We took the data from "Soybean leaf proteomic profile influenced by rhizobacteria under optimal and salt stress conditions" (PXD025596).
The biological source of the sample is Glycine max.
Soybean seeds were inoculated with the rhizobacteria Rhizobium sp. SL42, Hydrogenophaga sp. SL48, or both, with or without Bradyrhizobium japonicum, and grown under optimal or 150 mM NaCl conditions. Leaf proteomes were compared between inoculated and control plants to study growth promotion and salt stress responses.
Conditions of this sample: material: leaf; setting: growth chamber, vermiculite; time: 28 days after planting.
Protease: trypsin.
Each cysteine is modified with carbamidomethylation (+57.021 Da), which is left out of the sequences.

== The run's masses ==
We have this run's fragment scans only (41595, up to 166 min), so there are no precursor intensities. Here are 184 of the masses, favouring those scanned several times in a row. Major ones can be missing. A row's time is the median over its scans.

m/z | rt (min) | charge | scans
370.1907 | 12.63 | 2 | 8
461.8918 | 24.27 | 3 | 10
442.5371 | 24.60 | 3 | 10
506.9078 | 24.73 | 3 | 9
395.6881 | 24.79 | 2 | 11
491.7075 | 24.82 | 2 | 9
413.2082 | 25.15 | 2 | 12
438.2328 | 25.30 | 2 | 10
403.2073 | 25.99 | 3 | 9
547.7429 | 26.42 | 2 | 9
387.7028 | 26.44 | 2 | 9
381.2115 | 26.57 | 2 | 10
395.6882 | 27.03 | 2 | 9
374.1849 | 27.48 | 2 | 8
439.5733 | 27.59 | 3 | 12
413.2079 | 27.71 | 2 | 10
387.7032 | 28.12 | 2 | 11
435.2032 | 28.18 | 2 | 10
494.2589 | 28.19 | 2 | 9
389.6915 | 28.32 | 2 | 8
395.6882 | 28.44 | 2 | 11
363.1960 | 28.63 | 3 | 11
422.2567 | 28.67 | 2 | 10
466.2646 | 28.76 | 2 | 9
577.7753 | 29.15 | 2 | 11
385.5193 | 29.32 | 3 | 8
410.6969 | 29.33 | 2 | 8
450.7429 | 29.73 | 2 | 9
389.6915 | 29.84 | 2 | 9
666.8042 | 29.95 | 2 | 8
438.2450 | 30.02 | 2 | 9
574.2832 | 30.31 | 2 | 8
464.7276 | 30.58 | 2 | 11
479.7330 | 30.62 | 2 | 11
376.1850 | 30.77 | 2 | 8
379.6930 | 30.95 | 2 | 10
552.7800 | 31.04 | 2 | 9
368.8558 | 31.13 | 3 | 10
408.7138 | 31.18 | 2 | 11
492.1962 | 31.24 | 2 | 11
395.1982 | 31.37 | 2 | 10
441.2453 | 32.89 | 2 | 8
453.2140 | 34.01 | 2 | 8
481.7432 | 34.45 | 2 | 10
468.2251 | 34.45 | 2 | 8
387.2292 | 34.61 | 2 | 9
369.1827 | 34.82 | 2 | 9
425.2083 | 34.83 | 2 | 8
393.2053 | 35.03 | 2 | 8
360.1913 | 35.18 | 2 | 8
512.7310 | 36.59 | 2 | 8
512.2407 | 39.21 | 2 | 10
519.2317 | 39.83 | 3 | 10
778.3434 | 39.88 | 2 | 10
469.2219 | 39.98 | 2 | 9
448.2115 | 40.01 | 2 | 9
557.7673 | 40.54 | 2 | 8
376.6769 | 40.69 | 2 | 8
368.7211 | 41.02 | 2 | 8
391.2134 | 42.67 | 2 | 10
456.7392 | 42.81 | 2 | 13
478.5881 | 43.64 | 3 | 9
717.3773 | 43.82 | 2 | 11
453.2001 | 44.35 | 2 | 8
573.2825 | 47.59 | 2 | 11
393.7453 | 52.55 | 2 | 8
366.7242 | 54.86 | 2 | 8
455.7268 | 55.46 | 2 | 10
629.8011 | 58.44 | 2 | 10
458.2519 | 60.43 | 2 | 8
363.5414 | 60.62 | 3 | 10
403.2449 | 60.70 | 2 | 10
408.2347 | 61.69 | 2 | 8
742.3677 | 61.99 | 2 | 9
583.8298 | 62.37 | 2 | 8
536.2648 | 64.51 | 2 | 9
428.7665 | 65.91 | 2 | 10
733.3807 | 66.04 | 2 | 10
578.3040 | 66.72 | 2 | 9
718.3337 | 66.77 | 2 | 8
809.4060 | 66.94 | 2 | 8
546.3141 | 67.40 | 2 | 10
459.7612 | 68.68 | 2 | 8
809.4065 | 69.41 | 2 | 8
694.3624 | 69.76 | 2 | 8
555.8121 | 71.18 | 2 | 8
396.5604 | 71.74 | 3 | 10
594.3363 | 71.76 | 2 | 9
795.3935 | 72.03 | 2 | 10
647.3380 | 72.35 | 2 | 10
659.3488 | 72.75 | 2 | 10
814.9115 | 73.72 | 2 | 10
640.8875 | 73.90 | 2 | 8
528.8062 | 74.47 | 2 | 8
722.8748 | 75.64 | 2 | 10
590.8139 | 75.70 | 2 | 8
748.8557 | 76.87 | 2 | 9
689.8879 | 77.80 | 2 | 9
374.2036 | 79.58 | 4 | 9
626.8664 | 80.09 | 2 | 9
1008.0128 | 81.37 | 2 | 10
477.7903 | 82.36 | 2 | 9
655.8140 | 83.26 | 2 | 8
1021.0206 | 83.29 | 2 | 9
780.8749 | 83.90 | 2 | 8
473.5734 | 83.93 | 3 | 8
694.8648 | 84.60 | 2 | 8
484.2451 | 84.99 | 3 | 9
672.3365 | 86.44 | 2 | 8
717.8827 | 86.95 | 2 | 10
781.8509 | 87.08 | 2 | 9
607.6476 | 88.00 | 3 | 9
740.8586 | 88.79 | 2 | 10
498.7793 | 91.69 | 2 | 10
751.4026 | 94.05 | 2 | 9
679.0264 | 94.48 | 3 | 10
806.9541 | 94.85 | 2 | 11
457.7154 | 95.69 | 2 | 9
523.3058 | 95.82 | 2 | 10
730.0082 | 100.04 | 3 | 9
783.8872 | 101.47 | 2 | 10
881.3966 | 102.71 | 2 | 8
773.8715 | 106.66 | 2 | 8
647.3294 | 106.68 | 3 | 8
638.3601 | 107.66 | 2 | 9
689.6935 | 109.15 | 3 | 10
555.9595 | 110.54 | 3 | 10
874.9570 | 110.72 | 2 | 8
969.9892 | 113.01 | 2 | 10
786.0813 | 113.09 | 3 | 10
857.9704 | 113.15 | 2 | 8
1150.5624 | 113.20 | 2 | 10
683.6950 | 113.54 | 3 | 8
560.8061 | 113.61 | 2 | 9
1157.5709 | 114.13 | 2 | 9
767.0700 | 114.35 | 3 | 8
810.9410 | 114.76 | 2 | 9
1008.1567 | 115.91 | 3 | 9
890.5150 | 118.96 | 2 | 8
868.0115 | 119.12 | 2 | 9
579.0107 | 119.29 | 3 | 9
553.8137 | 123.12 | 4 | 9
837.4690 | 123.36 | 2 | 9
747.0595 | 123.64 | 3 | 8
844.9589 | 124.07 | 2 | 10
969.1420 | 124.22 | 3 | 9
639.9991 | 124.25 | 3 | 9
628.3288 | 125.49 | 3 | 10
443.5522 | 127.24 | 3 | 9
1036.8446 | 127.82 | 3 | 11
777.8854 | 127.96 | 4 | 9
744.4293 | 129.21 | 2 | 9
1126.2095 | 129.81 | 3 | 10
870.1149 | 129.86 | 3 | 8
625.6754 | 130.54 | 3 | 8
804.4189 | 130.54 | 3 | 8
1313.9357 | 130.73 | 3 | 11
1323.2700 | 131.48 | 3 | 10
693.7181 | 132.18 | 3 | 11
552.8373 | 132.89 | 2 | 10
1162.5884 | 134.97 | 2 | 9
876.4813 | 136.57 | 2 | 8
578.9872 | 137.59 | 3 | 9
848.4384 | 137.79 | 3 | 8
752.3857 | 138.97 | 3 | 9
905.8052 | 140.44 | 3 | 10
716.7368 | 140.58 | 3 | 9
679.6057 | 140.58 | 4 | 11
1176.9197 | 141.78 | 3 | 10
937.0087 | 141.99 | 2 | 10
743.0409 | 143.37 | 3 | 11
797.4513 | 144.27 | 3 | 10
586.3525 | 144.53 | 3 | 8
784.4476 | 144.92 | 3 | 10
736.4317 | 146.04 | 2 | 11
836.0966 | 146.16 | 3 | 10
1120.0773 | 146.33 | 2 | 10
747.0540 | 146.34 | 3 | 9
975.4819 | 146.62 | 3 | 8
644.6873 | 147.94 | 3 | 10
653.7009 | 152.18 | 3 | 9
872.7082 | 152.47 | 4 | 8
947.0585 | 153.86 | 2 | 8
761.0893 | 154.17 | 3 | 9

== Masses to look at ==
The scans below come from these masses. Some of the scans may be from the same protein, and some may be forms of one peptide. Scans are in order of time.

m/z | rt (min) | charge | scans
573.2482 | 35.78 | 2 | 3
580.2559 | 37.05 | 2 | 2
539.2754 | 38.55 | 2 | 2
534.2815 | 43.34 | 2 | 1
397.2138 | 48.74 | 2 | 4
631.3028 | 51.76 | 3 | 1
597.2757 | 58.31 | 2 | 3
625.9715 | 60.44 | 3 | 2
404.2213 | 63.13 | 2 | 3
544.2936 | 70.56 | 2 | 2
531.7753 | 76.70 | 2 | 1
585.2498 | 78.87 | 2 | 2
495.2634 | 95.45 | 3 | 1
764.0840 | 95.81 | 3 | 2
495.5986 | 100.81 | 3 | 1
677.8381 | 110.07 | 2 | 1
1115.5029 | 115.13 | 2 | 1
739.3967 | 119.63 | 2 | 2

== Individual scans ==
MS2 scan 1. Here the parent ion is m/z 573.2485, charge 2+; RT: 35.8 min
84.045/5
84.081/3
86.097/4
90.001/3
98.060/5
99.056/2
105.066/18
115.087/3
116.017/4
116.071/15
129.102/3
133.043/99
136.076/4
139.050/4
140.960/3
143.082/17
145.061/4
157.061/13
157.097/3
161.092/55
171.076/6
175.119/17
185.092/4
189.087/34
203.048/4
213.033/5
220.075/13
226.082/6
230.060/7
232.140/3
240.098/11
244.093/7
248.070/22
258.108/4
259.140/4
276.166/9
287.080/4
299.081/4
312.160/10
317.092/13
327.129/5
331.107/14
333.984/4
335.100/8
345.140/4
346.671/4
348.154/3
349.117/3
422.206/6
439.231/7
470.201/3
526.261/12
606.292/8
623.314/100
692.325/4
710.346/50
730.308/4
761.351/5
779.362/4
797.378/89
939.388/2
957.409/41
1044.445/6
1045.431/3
Ions assigned: {"C(cam) immonium": 133.043, "Y immonium": 136.076, "SP-CO internal": 157.097, "a2": 161.092, "b2-H2O": 171.076, "y1": 175.119, "SP internal": 185.092, "b2": 189.087, "SC-CO internal": 220.075, "SC-H2O internal": 230.060, "SC internal": 248.070, "y2-NH3": 259.140, "y2": 276.166, "y5++": 312.160, "SCS-H2O internal": 317.092, "b3-H2O": 331.107, "SCS internal": 335.100, "y6-H2O++": 346.671, "PSY internal": 348.154, "b3": 349.117, "y3-NH3": 422.206, "y3": 439.231, "y8-H2O++": 470.201, "y4": 526.261, "y5-NH3": 606.292, "y5": 623.314, "y6": 710.346, "y7-H2O": 779.362, "y7": 797.378, "y8": 957.409, "y9": 1044.445}
Putative peptide: TSCSSPSYTR [99%]
Source protein: Embryo-specific protein 3 (LOC100527202, I1MCG6)

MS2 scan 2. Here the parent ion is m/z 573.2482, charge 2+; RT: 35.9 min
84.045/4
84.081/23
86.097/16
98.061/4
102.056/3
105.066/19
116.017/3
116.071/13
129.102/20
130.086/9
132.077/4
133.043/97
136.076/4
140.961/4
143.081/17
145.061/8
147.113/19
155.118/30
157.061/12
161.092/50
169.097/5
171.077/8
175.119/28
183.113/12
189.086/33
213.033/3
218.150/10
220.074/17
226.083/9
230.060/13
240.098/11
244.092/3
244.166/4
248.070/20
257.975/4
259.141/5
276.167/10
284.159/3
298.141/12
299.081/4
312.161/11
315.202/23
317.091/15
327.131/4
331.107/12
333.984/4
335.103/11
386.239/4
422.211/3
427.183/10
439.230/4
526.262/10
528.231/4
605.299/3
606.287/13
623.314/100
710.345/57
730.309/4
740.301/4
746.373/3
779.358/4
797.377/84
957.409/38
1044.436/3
The same precursor as scan 1 and at about the same time. Shared peaks include that scan's y3, y4, y5, y5++, y6, y7, y8 and y9.
Ions assigned: {"C(cam) immonium": 133.043, "Y immonium": 136.076, "a2": 161.092, "b2-H2O": 171.077, "y1": 175.119, "b2": 189.086, "SC-CO internal": 220.074, "SC-H2O internal": 230.060, "SC internal": 248.070, "y2-NH3": 259.141, "y2": 276.167, "y5++": 312.161, "SCS-H2O internal": 317.091, "b3-H2O": 331.107, "SCS internal": 335.103, "y3": 439.230, "y4": 526.262, "y5-H2O": 605.299, "y5-NH3": 606.287, "y5": 623.314, "y6": 710.345, "y7": 797.377, "y8": 957.409, "y9": 1044.436}
Putative peptide: TSCSSPSYTR [99%]
Source protein: Embryo-specific protein 3 (LOC100527202, I1MCG6)

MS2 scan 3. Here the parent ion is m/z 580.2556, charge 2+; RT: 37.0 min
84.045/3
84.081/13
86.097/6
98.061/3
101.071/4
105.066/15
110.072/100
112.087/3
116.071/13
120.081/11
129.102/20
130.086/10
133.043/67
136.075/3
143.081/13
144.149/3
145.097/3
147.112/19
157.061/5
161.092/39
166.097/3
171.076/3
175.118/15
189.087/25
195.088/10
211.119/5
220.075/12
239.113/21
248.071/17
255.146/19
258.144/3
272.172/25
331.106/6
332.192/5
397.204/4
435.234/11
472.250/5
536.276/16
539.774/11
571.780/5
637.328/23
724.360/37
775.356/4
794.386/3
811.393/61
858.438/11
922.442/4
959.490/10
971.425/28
Ions assigned: {"R-NH3 immonium": 112.087, "C(cam) immonium": 133.043, "Y immonium": 136.075, "a2": 161.092, "b2-H2O": 171.076, "y1": 175.118, "b2": 189.087, "SC-CO internal": 220.075, "SC internal": 248.071, "y2-NH3": 255.146, "y2": 272.172, "b3-H2O": 331.106, "y3": 435.234, "y5": 637.328, "y6": 724.360, "y7": 811.393, "y8": 971.425}
Putative peptide: TSCSSTTYPR [99%]
Source protein: Pectinesterase inhibitor domain-containing protein (LOC100305537, C6SVJ5)

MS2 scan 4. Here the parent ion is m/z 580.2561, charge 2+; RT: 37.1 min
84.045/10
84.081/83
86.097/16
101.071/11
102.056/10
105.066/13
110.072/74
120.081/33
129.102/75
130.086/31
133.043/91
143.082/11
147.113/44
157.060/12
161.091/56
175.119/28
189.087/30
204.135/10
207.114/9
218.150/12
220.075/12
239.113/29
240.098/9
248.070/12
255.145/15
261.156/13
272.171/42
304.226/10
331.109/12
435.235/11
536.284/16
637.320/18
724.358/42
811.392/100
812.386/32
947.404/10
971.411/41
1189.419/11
Same precursor as scan 3 and at about the same time. Shared peaks include that scan's b2, y1, y2, y3, y5, y6, y7 and y8.
Ions assigned: {"C(cam) immonium": 133.043, "a2": 161.091, "y1": 175.119, "b2": 189.087, "y2-NH3": 255.145, "y2": 272.171, "b3-H2O": 331.109, "y3": 435.235, "y4": 536.284, "y5": 637.320, "y6": 724.358, "y7": 811.392, "y8": 971.411}
Putative peptide: TSCSSTTYPR [99%]
Source protein: Pectinesterase inhibitor domain-containing protein (LOC100305537, C6SVJ5)

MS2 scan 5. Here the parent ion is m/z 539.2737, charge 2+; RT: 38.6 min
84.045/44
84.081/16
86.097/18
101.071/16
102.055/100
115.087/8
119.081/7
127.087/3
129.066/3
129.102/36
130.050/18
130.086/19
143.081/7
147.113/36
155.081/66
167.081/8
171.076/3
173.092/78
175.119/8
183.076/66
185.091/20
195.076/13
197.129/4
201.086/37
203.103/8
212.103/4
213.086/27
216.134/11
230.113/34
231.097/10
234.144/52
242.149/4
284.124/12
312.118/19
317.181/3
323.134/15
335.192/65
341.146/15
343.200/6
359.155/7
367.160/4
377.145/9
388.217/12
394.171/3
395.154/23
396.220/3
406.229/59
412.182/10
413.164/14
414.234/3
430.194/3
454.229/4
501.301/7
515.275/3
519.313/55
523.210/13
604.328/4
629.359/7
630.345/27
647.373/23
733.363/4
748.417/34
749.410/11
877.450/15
Ions assigned: {"E-H2O immonium": 84.045, "K-NH3 immonium": 84.081, "L/I immonium": 86.097, "Q immonium": 101.071, "a1": 102.055, "y1-H2O": 129.102, "y1-NH3": 130.086, "y1": 147.113, "a2": 173.092, "b2-H2O": 183.076, "b2": 201.086, "ET-CO internal": 203.103, "TQ-H2O internal": 212.103, "ET-H2O internal": 213.086, "y2-H2O": 216.134, "TQ internal": 230.113, "ET internal": 231.097, "y2": 234.144, "QL internal": 242.149, "b3-H2O": 312.118, "y3-H2O": 317.181, "y3": 335.192, "ETQ-H2O internal": 341.146, "TQL internal": 343.200, "ETQ internal": 359.155, "y4-H2O": 388.217, "y4": 406.229, "b4-H2O": 413.164, "TQLA internal": 414.234, "AETQ internal": 430.194, "y5-H2O": 501.301, "y5": 519.313, "y6-H2O": 629.359, "y6-NH3": 630.345, "y6": 647.373, "y7": 748.417}
Putative peptide: EAETQLATSK [99%]
Source protein: Uncharacterized protein (LOC100305777, C6SWL4)

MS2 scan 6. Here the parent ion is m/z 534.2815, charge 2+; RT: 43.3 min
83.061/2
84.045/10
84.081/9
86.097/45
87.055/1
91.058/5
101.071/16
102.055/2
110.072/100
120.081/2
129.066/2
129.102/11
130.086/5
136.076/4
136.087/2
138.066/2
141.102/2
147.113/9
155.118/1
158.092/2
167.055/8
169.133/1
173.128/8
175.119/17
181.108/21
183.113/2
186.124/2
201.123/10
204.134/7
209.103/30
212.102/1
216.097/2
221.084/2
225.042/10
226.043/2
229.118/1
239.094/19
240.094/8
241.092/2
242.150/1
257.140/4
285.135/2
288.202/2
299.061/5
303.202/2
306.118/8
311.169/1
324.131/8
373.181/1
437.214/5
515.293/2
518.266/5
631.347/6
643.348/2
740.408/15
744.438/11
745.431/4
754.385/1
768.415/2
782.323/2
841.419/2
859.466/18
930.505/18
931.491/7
Ions assigned: {"Q-NH3 immonium": 84.045, "L/I immonium": 86.097, "N immonium": 87.055, "Q immonium": 101.071, "H immonium": 110.072, "y1-NH3": 158.092, "y1": 175.119, "a2": 181.108, "DL-CO internal": 201.123, "b2": 209.103, "TN internal": 216.097, "DL internal": 229.118, "IQ internal": 242.150, "b3-H2O": 306.118, "b3": 324.131, "y3-NH3": 373.181, "b4": 437.214, "y4": 518.266, "y5": 631.347, "y6": 744.438, "y7": 859.466, "y8": 930.505}
Putative peptide: HADLIQTNR [99%]
Source protein: Pectinesterase inhibitor domain-containing protein (LOC100305537, C6SVJ5)

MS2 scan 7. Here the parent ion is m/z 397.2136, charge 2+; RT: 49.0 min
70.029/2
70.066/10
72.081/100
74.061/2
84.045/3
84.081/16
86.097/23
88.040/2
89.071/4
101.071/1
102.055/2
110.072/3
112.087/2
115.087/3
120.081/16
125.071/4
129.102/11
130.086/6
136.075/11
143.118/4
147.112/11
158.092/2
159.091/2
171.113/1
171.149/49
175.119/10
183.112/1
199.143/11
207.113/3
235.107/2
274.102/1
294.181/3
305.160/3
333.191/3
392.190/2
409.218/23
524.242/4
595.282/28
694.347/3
Ions assigned: {"V immonium": 72.081, "D immonium": 88.040, "R-NH3 immonium": 112.087, "F immonium": 120.081, "VA-CO internal": 143.118, "y1-NH3": 158.092, "VA internal": 171.113, "a2": 171.149, "y1": 175.119, "b2": 199.143, "SF-CO internal": 207.113, "SF internal": 235.107, "ADS internal": 274.102, "y2-NH3": 305.160, "y3-NH3": 392.190, "y3": 409.218, "y4": 524.242, "y5": 595.282, "y6": 694.347}
Putative peptide: VVADSFR [99%]
Source protein: PsbP C-terminal domain-containing protein (LOC100818731, I1LFD2)

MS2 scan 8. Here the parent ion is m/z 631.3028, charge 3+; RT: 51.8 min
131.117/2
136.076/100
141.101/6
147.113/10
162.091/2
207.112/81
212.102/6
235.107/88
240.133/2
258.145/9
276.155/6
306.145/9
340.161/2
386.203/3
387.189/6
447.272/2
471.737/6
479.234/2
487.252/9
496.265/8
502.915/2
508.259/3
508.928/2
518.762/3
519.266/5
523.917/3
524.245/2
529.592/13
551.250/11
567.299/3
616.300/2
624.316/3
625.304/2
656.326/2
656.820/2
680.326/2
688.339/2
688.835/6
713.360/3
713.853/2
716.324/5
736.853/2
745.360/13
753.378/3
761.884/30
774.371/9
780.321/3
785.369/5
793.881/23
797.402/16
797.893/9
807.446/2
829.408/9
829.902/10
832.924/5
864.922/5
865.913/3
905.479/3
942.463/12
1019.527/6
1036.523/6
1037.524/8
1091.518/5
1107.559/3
Ions assigned: {"Y immonium": 136.076, "y1": 147.113, "a2": 207.112, "PN internal": 212.102, "b2": 235.107, "AAP internal": 240.133, "y2-H2O": 258.145, "y2": 276.155, "b3": 306.145, "PNQ internal": 340.161, "y3-H2O": 386.203, "y3-NH3": 387.189, "y4-CH4SO": 487.252, "PNQR internal": 496.265, "y13+++": 529.592, "y4": 551.250, "y10++": 624.316, "precursor-H2O+++": 625.304, "y11++": 688.339, "y12-CH4SO++": 713.360, "y6-CH4SO": 716.324, "y12-NH3++": 736.853, "y12++": 745.360, "y13-CH4SO++": 761.884, "y6": 780.321, "y13-NH3++": 785.369, "y13++": 793.881, "y14-CH4SO++": 797.402, "y14++": 829.408, "y14++ 13C": 829.902, "y15-CH4SO++": 832.924, "y15++": 864.922, "y9": 1091.518}
Putative peptide: YAAPNQRPTINDM[Oxidation]QEK [99%]
Source protein: PsbP C-terminal domain-containing protein (LOC100818731, I1LFD2)

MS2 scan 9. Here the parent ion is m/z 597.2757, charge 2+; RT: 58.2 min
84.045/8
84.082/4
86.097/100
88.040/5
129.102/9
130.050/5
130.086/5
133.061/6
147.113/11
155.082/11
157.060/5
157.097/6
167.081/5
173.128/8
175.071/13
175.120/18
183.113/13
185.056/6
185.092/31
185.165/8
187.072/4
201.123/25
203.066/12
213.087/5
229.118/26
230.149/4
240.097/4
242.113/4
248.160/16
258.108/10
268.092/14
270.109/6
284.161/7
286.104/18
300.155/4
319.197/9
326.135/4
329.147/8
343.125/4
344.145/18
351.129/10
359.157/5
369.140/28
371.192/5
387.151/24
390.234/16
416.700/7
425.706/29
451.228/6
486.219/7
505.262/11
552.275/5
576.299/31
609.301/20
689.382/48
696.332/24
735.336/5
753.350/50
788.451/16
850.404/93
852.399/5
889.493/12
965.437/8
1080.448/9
Ions assigned: {"E-H2O immonium": 84.045, "L/I immonium": 86.097, "D immonium": 88.040, "PG internal": 155.082, "y1": 175.120, "DP-CO internal": 185.092, "a2": 201.123, "DP internal": 213.087, "b2": 229.118, "PGS internal": 242.113, "DPG internal": 270.109, "b3-H2O": 326.135, "b3": 344.145, "y8-H2O++": 416.700, "y8++": 425.706, "y3": 451.228, "y4": 552.275, "y5": 609.301, "y6": 696.332, "y7-H2O": 735.336, "y7": 753.350, "y8": 850.404, "y9": 965.437, "y10": 1080.448}
Putative peptide: LDDPGSGTFER [99%]
Source protein: Embryo-specific protein 3 (LOC100527202, I1MCG6)

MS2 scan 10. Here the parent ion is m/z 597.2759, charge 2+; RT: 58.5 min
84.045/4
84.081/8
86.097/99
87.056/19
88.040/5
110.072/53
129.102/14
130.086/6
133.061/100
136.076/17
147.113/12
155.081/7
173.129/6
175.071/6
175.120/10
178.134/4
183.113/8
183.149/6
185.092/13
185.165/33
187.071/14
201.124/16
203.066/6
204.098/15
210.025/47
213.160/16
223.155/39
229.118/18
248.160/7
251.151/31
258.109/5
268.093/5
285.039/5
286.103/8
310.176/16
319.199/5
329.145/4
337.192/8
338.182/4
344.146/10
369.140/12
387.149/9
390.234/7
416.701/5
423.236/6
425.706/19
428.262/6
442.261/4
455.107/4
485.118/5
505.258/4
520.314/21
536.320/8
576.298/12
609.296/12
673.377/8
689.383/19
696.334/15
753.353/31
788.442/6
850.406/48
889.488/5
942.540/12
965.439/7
Same precursor as scan 9 and at about the same time. Shared peaks include that scan's b3, y1, y5, y6, y7, y8, y8++ and y9.
Ions assigned: {"E-H2O immonium": 84.045, "L/I immonium": 86.097, "D immonium": 88.040, "y1": 175.120, "a2": 201.124, "b2": 229.118, "b3": 344.146, "y8-H2O++": 416.701, "y8++": 425.706, "y5": 609.296, "y6": 696.334, "y7": 753.353, "y8": 850.406, "y9": 965.439}
Putative peptide: LDDPGSGTFER [99%]
Source protein: Embryo-specific protein 3 (LOC100527202, I1MCG6)
Looks chimeric with: HLSVVHPIYK, 2+, precursor 596.85. Ions: y1 147.113, b2 251.151, y2 310.176, b3 338.182, y4 520.314, b5 536.320, b6 673.377, y8 942.540

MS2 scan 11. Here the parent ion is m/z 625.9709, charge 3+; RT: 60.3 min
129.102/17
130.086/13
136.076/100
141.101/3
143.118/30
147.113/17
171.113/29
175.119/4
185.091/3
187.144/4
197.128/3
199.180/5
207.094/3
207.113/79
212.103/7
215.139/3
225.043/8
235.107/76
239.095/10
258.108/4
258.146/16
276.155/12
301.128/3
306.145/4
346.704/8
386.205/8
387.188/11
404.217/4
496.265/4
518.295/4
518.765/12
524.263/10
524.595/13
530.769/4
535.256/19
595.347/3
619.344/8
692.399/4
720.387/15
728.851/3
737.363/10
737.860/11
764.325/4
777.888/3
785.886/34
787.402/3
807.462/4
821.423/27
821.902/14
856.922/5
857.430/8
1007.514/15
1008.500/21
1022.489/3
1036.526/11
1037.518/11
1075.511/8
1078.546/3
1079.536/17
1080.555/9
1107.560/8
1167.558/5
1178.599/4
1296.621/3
Against scan 8, this peptide measures about 16.00 Da lighter. Recurring here: scan 8's b2, b3, y1 and y2. Moved by the same mass, divided by the ion's charge: that scan's y4 to 535.256, y6 to 764.325, y9 to 1075.511, y12++ to 737.363, y13++ to 785.886.
Ions assigned: {"y1-H2O": 129.102, "y1-NH3": 130.086, "Y immonium": 136.076, "y1": 147.113, "TI-CO internal": 187.144, "TI-H2O internal": 197.128, "a2": 207.113, "PN internal": 212.103, "TI internal": 215.139, "b2": 235.107, "QE internal": 258.108, "y2-H2O": 258.146, "y2": 276.155, "b3": 306.145, "y3-H2O": 386.205, "y3-NH3": 387.188, "y3": 404.217, "PNQR internal": 496.265, "y13+++": 524.263, "y13+++ 13C": 524.595, "y4": 535.256, "y12-NH3++": 728.851, "y12++": 737.363, "y12++ 13C": 737.860, "y6": 764.325, "y13++": 785.886, "y15++": 856.922, "y15++ 13C": 857.430, "y9": 1075.511}
Putative peptide: YAAPNQRPTINDMQEK [99%]
Source protein: PsbP C-terminal domain-containing protein (LOC100818731, I1LFD2)
Looks chimeric with: GLAGETTTETLR, 2+, precursor 624.83. Ions: b2 171.113, y1 175.119, y4 518.295, y5 619.344, y6 720.387, y10 1078.546

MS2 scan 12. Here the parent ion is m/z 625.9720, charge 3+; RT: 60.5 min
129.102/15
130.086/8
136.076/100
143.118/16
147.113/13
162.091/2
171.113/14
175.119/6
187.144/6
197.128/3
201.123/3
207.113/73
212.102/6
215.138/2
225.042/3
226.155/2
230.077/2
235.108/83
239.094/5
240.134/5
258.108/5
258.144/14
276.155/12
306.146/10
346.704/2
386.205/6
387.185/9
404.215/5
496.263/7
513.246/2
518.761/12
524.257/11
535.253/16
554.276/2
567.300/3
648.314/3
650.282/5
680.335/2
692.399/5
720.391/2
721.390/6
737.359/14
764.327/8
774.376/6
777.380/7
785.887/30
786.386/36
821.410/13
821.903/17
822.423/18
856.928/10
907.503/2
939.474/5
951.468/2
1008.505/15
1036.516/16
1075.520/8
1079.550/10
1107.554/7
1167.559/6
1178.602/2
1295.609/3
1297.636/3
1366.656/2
The same precursor as scan 11 and at about the same time. Recurring here: scan 11's y3, y4, y6, y9, y12++, y13++, y13+++ and y15++.
Ions assigned: {"y1-H2O": 129.102, "y1-NH3": 130.086, "Y immonium": 136.076, "y1": 147.113, "TI-CO internal": 187.144, "TI-H2O internal": 197.128, "a2": 207.113, "PN internal": 212.102, "TI internal": 215.138, "ND internal": 230.077, "b2": 235.108, "AAP internal": 240.134, "QE internal": 258.108, "y2-H2O": 258.144, "y2": 276.155, "b3": 306.146, "y3-H2O": 386.205, "y3-NH3": 387.185, "y3": 404.215, "PNQR internal": 496.263, "y13+++": 524.257, "y4": 535.253, "y5": 650.282, "y11++": 680.335, "y12++": 737.359, "y6": 764.327, "y13-NH3++": 777.380, "y13++": 785.887, "y13++ 13C": 786.386, "y14++": 821.410, "y15++": 856.928, "y9": 1075.520}
Putative peptide: YAAPNQRPTINDMQEK [99%]
Source protein: PsbP C-terminal domain-containing protein (LOC100818731, I1LFD2)

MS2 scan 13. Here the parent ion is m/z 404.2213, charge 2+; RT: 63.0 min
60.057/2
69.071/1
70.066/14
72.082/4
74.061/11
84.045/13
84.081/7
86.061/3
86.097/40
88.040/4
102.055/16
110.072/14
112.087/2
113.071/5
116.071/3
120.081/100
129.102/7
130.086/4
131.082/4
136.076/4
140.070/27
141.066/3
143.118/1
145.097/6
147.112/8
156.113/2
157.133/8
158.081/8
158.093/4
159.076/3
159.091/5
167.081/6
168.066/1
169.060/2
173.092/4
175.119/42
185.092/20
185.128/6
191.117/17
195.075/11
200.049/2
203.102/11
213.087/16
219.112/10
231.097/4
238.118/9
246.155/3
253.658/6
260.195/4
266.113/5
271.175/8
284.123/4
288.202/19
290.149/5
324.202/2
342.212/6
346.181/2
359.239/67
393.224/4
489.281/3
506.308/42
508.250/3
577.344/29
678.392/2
Ions assigned: {"T immonium": 74.061, "E-H2O immonium": 84.045, "L/I immonium": 86.097, "a1": 102.055, "R-NH3 immonium": 112.087, "F immonium": 120.081, "TA-CO internal": 145.097, "AI-CO internal": 157.133, "y1-NH3": 158.093, "TA internal": 173.092, "y1": 175.119, "AI internal": 185.128, "AF-CO internal": 191.117, "a2": 203.102, "b2-H2O": 213.087, "AF internal": 219.112, "b2": 231.097, "y4++": 253.658, "y2-NH3": 271.175, "b3-H2O": 284.123, "y2": 288.202, "AFA internal": 290.149, "y3-NH3": 342.212, "y3": 359.239, "y4-NH3": 489.281, "y4": 506.308, "y5": 577.344, "y6": 678.392}
Putative peptide: ETAFAIR [99%]
Source protein: Uncharacterized protein (LOC100305777, C6SWL4)

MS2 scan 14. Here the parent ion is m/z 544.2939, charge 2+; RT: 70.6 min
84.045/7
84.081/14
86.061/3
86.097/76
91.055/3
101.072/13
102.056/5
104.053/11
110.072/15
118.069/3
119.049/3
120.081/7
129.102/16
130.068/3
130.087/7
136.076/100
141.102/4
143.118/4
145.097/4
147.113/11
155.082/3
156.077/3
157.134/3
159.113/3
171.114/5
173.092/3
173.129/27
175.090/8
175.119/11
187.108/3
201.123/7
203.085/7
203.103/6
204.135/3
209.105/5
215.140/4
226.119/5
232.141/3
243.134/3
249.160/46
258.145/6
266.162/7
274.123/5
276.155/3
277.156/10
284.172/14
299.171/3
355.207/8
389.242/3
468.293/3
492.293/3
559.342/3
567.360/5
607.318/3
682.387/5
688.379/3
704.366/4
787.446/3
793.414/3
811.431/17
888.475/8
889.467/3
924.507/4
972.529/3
Ions assigned: {"E-H2O immonium": 84.045, "K-NH3 immonium": 84.081, "L/I immonium": 86.097, "E immonium": 102.056, "H immonium": 110.072, "y1-H2O": 129.102, "y1-NH3": 130.087, "Y immonium": 136.076, "y1": 147.113, "AH internal": 209.105, "LE-CO internal": 215.140, "LE internal": 243.134, "a2": 249.160, "y2-H2O": 266.162, "b2": 277.156, "y2": 284.172, "y3": 355.207, "y4": 468.293, "y5": 567.360, "y6": 682.387, "y7-H2O": 793.414, "y7": 811.431, "y8": 924.507}
Putative peptide: YLEDVLAHK [99%]
Source protein: Uncharacterized protein (LOC100305777, C6SWL4)

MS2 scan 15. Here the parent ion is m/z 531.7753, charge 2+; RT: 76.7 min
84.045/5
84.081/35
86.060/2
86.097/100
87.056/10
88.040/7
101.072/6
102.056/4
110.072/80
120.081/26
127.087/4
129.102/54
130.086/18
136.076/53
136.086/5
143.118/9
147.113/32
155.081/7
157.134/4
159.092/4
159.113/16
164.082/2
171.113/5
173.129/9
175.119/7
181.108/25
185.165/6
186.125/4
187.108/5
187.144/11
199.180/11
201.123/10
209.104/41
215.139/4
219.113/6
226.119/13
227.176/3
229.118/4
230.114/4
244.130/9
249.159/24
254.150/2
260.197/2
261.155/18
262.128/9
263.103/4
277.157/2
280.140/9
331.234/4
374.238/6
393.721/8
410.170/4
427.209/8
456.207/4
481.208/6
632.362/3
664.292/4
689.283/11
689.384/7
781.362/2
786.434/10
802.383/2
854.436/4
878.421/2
Ions assigned: {"K-NH3 immonium": 84.081, "L/I immonium": 86.097, "N immonium": 87.056, "D immonium": 88.040, "H immonium": 110.072, "F immonium": 120.081, "y1-H2O": 129.102, "y1-NH3": 130.086, "y1": 147.113, "a2": 181.108, "DL-CO internal": 201.123, "b2": 209.104, "AF internal": 219.113, "DL internal": 229.118, "y2-NH3": 244.130, "y2": 261.155, "b3-H2O": 262.128, "FD internal": 263.103, "b3": 280.140, "y3": 374.238, "FFD internal": 410.170, "b4": 427.209, "AFFD internal": 481.208, "b7": 802.383, "y7": 854.436}
Putative peptide: HAAFFDLNK [90%]
Source protein: Peroxygenase 5 (LOC100799842, C6TFE2)
Looks chimeric with: LYPGVSDALK, 2+, precursor 531.80. Ions: y2 260.197, b2 277.157, y3 331.234, y6 632.362, y7 689.384, y8 786.434

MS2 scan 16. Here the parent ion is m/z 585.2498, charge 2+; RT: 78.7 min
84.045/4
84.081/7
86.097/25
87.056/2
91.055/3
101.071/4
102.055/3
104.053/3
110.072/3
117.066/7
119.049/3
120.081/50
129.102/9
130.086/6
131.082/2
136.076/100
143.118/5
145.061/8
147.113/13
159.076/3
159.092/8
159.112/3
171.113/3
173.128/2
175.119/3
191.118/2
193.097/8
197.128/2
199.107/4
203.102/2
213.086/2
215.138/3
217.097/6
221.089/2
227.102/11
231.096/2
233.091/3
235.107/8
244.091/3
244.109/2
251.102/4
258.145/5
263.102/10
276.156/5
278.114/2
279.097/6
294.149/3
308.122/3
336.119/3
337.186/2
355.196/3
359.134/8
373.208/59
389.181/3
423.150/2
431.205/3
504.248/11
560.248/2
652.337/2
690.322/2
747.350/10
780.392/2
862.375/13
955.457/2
Ions assigned: {"E-H2O immonium": 84.045, "K-NH3 immonium": 84.081, "E immonium": 102.055, "M immonium": 104.053, "a2": 117.066, "y1-H2O": 129.102, "y1-NH3": 130.086, "Y immonium": 136.076, "b2": 145.061, "y1": 147.113, "W immonium": 159.092, "PE-CO internal": 199.107, "PE internal": 227.102, "GW internal": 244.109, "YD-CO internal": 251.102, "y2-H2O": 258.145, "y2": 276.156, "YD internal": 279.097, "b3": 308.122, "GYD internal": 336.119, "y3-H2O": 355.196, "DGW internal": 359.134, "y3": 373.208, "b4": 423.150, "y4": 504.248, "y5": 690.322, "y6": 747.350, "y7": 862.375}
Putative peptide: SGYDGWMPEK [99%]
Source protein: Embryo-specific protein 3 (LOC100527202, I1MCG6)

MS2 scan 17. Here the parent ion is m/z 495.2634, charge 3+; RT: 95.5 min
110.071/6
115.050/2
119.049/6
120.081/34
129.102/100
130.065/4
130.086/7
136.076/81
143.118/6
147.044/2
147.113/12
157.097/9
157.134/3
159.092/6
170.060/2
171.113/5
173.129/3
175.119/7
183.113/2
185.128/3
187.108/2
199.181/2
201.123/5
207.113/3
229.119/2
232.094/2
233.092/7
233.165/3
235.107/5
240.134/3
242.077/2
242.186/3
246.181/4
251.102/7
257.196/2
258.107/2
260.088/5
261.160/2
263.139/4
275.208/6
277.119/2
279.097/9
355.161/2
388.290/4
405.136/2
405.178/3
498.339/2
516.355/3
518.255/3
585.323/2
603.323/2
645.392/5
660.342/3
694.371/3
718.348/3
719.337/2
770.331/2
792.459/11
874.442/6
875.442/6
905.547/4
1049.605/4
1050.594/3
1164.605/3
Ions assigned: {"F immonium": 120.081, "a2": 129.102, "y1-NH3": 130.086, "Y immonium": 136.076, "y1": 147.113, "b2": 157.097, "SL-CO internal": 173.129, "SL-H2O internal": 183.113, "SL internal": 201.123, "LF-CO internal": 233.165, "DGS-H2O internal": 242.077, "LK internal": 242.186, "YD-CO internal": 251.102, "y2-H2O": 257.196, "EQ internal": 258.107, "DGS internal": 260.088, "LF internal": 261.160, "VY internal": 263.139, "y2": 275.208, "FE internal": 277.119, "YD internal": 279.097, "y3": 388.290, "FEQ internal": 405.178, "y4-H2O": 498.339, "y4": 516.355, "y5": 645.392, "b12-H2O++": 660.342, "y6": 792.459, "y7": 905.547, "y9": 1049.605}
Putative peptide: GVYDGSLFEQLKK [99%]
Source protein: Peroxygenase 5 (LOC100799842, C6TFE2)

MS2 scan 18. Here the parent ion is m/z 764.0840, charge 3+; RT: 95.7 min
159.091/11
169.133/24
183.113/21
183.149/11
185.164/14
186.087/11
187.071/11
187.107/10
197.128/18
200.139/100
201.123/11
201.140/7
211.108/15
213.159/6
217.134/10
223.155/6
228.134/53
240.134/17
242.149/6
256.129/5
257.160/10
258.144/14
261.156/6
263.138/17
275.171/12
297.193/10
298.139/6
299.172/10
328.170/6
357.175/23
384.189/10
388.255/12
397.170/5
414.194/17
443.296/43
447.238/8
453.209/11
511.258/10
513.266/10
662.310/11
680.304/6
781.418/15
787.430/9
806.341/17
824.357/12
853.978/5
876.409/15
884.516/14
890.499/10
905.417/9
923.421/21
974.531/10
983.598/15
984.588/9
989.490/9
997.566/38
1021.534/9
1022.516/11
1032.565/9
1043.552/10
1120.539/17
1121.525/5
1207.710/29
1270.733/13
Ions assigned: {"AGG internal": 186.087, "a2": 200.139, "b2-NH3": 211.108, "b2": 228.134, "y2-H2O": 257.160, "y2-NH3": 258.144, "y2": 275.171, "b3": 357.175, "y3": 388.255, "b4-NH3": 397.170, "b4": 414.194, "b5": 513.266, "y7": 787.430, "y17++": 853.978, "y9": 997.566, "y11": 1207.710}
Putative peptide: NLEGVAGGAGEKPIPLGENVLQK [90%]
Source protein: Peroxygenase 5 (LOC100799842, C6TFE2)
Looks chimeric with: HIEDGQGSVVSSLVDVNIPAKK, 3+, precursor 764.75. Ions: y4 443.296, b6 680.304, b8 824.357, y8 884.516, b9 923.421, y12 1270.733

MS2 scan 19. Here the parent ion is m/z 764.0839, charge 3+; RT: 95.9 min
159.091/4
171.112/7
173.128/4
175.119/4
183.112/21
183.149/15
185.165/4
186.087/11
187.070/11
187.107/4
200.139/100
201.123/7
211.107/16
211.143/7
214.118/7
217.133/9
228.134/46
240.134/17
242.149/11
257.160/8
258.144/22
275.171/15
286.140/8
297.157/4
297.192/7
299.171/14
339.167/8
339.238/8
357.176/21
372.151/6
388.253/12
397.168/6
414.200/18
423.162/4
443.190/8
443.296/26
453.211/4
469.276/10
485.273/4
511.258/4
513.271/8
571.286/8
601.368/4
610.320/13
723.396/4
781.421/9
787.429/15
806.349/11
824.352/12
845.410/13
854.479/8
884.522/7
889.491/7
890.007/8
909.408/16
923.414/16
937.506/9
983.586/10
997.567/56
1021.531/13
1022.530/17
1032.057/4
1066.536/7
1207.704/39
Same precursor as scan 18 and at about the same time. The peaks in common include scan 18's b3, b4, b5, y2, y3, y7, y9 and y11.
Ions assigned: {"VA internal": 171.112, "PI-CO internal": 183.149, "AGG internal": 186.087, "EG internal": 187.070, "a2": 200.139, "b2-NH3": 211.107, "PI internal": 211.143, "NV internal": 214.118, "b2": 228.134, "LQ internal": 242.149, "y2-H2O": 257.160, "y2-NH3": 258.144, "y2": 275.171, "EGV internal": 286.140, "b3-H2O": 339.167, "KPI internal": 339.238, "b3": 357.176, "y3": 388.253, "b4-NH3": 397.168, "b4": 414.200, "a5": 485.273, "b5": 513.271, "y5": 601.368, "PLGENV internal": 610.320, "y7": 787.429, "y18++": 889.491, "y9": 997.567, "y21++": 1032.057, "y11": 1207.704}
Putative peptide: NLEGVAGGAGEKPIPLGENVLQK [90%]
Source protein: Peroxygenase 5 (LOC100799842, C6TFE2)
Looks chimeric with: HIEDGQGSVVSSLVDVNIPAKK, 3+, precursor 764.75. Ions: y4 443.296, b8 824.352, y8 884.522, y9 983.586

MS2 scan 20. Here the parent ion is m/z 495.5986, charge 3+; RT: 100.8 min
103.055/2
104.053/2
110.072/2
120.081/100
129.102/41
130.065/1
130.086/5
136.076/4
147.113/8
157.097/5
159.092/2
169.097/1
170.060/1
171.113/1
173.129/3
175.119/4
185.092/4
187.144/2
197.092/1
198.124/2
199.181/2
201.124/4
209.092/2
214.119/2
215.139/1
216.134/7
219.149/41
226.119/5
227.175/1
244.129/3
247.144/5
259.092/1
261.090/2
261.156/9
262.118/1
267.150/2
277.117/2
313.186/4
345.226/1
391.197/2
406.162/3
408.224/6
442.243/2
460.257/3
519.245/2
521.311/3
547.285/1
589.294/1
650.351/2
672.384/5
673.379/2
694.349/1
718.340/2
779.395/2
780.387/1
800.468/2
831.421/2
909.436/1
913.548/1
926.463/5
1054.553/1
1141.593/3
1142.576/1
Ions assigned: {"F immonium": 120.081, "y1-H2O": 129.102, "y1-NH3": 130.086, "y1": 147.113, "PS-CO internal": 157.097, "PS internal": 185.092, "SK-H2O internal": 198.124, "SK internal": 216.134, "a2": 219.149, "y2-NH3": 244.129, "b2": 247.144, "EE internal": 259.092, "y2": 261.156, "FN internal": 262.118, "FE internal": 277.117, "PSK internal": 313.186, "y3-NH3": 391.197, "FEE internal": 406.162, "y3": 408.224, "PSKF internal": 460.257, "FEEI internal": 519.245, "y4": 521.311, "y5": 650.351, "PSKFEE internal": 718.340, "y6": 779.395, "y7-NH3": 909.436, "y7": 926.463, "y8": 1054.553, "y9": 1141.593}
Putative peptide: FVPSKFEEIFNK [99%]
Source protein: Peroxygenase 5 (LOC100799842, C6TFE2)

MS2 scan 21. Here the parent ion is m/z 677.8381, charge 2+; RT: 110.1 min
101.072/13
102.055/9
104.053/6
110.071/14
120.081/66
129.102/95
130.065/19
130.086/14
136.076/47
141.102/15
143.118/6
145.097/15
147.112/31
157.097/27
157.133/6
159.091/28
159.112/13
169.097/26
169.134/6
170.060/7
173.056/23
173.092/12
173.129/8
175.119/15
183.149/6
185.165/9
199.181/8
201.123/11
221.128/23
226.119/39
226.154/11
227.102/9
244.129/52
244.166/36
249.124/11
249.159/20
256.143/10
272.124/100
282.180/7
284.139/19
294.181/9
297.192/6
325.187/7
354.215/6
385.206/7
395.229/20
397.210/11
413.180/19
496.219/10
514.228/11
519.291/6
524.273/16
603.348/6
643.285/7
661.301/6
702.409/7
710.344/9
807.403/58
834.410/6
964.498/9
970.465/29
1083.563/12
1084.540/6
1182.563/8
Ions assigned: {"E immonium": 102.055, "F immonium": 120.081, "y1-H2O": 129.102, "y1-NH3": 130.086, "Y immonium": 136.076, "y1": 147.112, "GV internal": 157.097, "W immonium": 159.091, "b2": 173.056, "TF-CO internal": 221.128, "a3": 244.129, "TF internal": 249.124, "PW-CO internal": 256.143, "b3": 272.124, "PW internal": 284.139, "y2": 294.181, "b4": 385.206, "y3": 395.229, "PWE internal": 413.180, "PWET internal": 514.228, "y4": 524.273, "PWETF internal": 661.301, "y5": 710.344, "y6": 807.403, "y7": 970.465}
Putative peptide: DGVIYPWETFK [99%]
Source protein: Peroxygenase 5 (LOC100799842, C6TFE2)

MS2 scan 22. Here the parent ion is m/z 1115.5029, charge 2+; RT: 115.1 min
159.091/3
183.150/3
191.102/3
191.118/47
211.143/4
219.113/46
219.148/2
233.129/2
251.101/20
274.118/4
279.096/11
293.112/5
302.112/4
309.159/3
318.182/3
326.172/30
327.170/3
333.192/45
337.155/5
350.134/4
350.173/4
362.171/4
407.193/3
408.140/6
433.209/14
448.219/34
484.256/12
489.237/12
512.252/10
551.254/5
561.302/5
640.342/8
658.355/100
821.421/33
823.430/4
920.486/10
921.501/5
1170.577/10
Ions assigned: {"W immonium": 159.091, "PI-CO internal": 183.150, "a2": 191.118, "PI internal": 211.143, "b2": 219.113, "YS internal": 251.101, "DW-CO internal": 274.118, "DY internal": 279.096, "YE internal": 293.112, "DW internal": 302.112, "b3": 318.182, "PID internal": 326.172, "y2": 333.192, "SYV internal": 350.173, "FVD internal": 362.171, "DYE internal": 408.140, "b4": 433.209, "y3": 448.219, "YPID internal": 489.237, "PIDW internal": 512.252, "y4": 561.302, "y5-H2O": 640.342, "y5": 658.355, "y6": 821.421, "y7": 920.486, "y9": 1170.577}
Putative peptide: AFVDYEDGYSYVYPIDWK [99%]
Source protein: PsbP C-terminal domain-containing protein (LOC100818731, I1LFD2)

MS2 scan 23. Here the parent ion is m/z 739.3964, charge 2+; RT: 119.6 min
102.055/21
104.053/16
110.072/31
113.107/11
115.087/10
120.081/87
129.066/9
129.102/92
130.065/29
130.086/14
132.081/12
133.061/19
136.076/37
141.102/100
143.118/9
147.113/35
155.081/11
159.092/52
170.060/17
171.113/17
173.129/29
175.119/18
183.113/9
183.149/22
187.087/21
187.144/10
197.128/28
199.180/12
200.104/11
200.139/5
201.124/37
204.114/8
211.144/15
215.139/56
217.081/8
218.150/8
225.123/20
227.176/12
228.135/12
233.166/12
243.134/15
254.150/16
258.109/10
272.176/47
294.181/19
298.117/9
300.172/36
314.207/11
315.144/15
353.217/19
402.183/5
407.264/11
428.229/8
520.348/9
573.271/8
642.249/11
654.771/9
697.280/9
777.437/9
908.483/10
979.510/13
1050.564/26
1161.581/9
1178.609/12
Ions assigned: {"E immonium": 102.055, "M immonium": 104.053, "F immonium": 120.081, "y1-H2O": 129.102, "y1-NH3": 130.086, "y1": 147.113, "W immonium": 159.092, "a2": 272.176, "y2": 294.181, "b2": 300.172, "QAAM internal": 402.183, "y3": 407.264, "b3": 428.229, "y4": 520.348, "y6": 777.437, "y7": 908.483, "y8": 979.510, "y9": 1050.564, "y10-NH3": 1161.581, "y10": 1178.609}
Putative peptide: IWQAAMQELLFK [99%]
Source protein: Pectin acetylesterase (LOC100785270, I1NBJ7)

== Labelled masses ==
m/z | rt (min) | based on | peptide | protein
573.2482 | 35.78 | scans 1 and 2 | TSCSSPSYTR | Embryo-specific protein 3 (I1MCG6)
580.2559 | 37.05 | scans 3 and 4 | TSCSSTTYPR | Pectinesterase inhibitor domain-containing protein (C6SVJ5)
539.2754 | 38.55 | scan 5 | EAETQLATSK | Uncharacterized protein (C6SWL4)
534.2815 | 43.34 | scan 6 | HADLIQTNR | Pectinesterase inhibitor domain-containing protein (C6SVJ5)
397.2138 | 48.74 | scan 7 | VVADSFR | PsbP C-terminal domain-containing protein (I1LFD2)
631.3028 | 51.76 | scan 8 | YAAPNQRPTINDM[Oxidation]QEK | PsbP C-terminal domain-containing protein (I1LFD2)
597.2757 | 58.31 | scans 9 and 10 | LDDPGSGTFER | Embryo-specific protein 3 (I1MCG6)
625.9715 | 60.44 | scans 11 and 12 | YAAPNQRPTINDMQEK | PsbP C-terminal domain-containing protein (I1LFD2)
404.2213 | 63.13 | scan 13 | ETAFAIR | Uncharacterized protein (C6SWL4)
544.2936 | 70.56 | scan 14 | YLEDVLAHK | Uncharacterized protein (C6SWL4)
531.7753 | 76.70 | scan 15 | HAAFFDLNK | Peroxygenase 5 (C6TFE2)
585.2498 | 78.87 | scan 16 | SGYDGWMPEK | Embryo-specific protein 3 (I1MCG6)
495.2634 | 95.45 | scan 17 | GVYDGSLFEQLKK | Peroxygenase 5 (C6TFE2)
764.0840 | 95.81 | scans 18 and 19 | NLEGVAGGAGEKPIPLGENVLQK | Peroxygenase 5 (C6TFE2)
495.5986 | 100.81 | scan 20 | FVPSKFEEIFNK | Peroxygenase 5 (C6TFE2)
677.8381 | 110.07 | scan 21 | DGVIYPWETFK | Peroxygenase 5 (C6TFE2)
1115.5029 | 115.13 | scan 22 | AFVDYEDGYSYVYPIDWK | PsbP C-terminal domain-containing protein (I1LFD2)
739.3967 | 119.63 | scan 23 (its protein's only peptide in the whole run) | IWQAAMQELLFK | Pectin acetylesterase (I1NBJ7) (rests on one peptide)

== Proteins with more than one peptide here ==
- Scans 1, 2, 9, 10 and 16: 3 peptides of Embryo-specific protein 3 (LOC100527202, I1MCG6). These scans cover residues 57-66, 86-96 and 120-129 of its 170 residues.
- Scans 3, 4 and 6: 2 peptides of Pectinesterase inhibitor domain-containing protein (LOC100305537, C6SVJ5). These scans cover residues 47-56 and 65-73 of its 207 residues.
- Scans 5, 13 and 14: 3 peptides of Uncharacterized protein (LOC100305777, C6SWL4). These scans cover residues 31-37, 47-55 and 161-170 of its 181 residues.
- Scans 7, 8, 11, 12 and 22: 3 peptides of PsbP C-terminal domain-containing protein (LOC100818731, I1LFD2). These scans cover residues 86-103, 154-169 and 224-230 of its 234 residues.
- Scans 15, 17, 18, 19, 20 and 21: 5 peptides of Peroxygenase 5 (LOC100799842, C6TFE2). These scans cover residues 11-53, 115-126 and 184-196 of its 204 residues.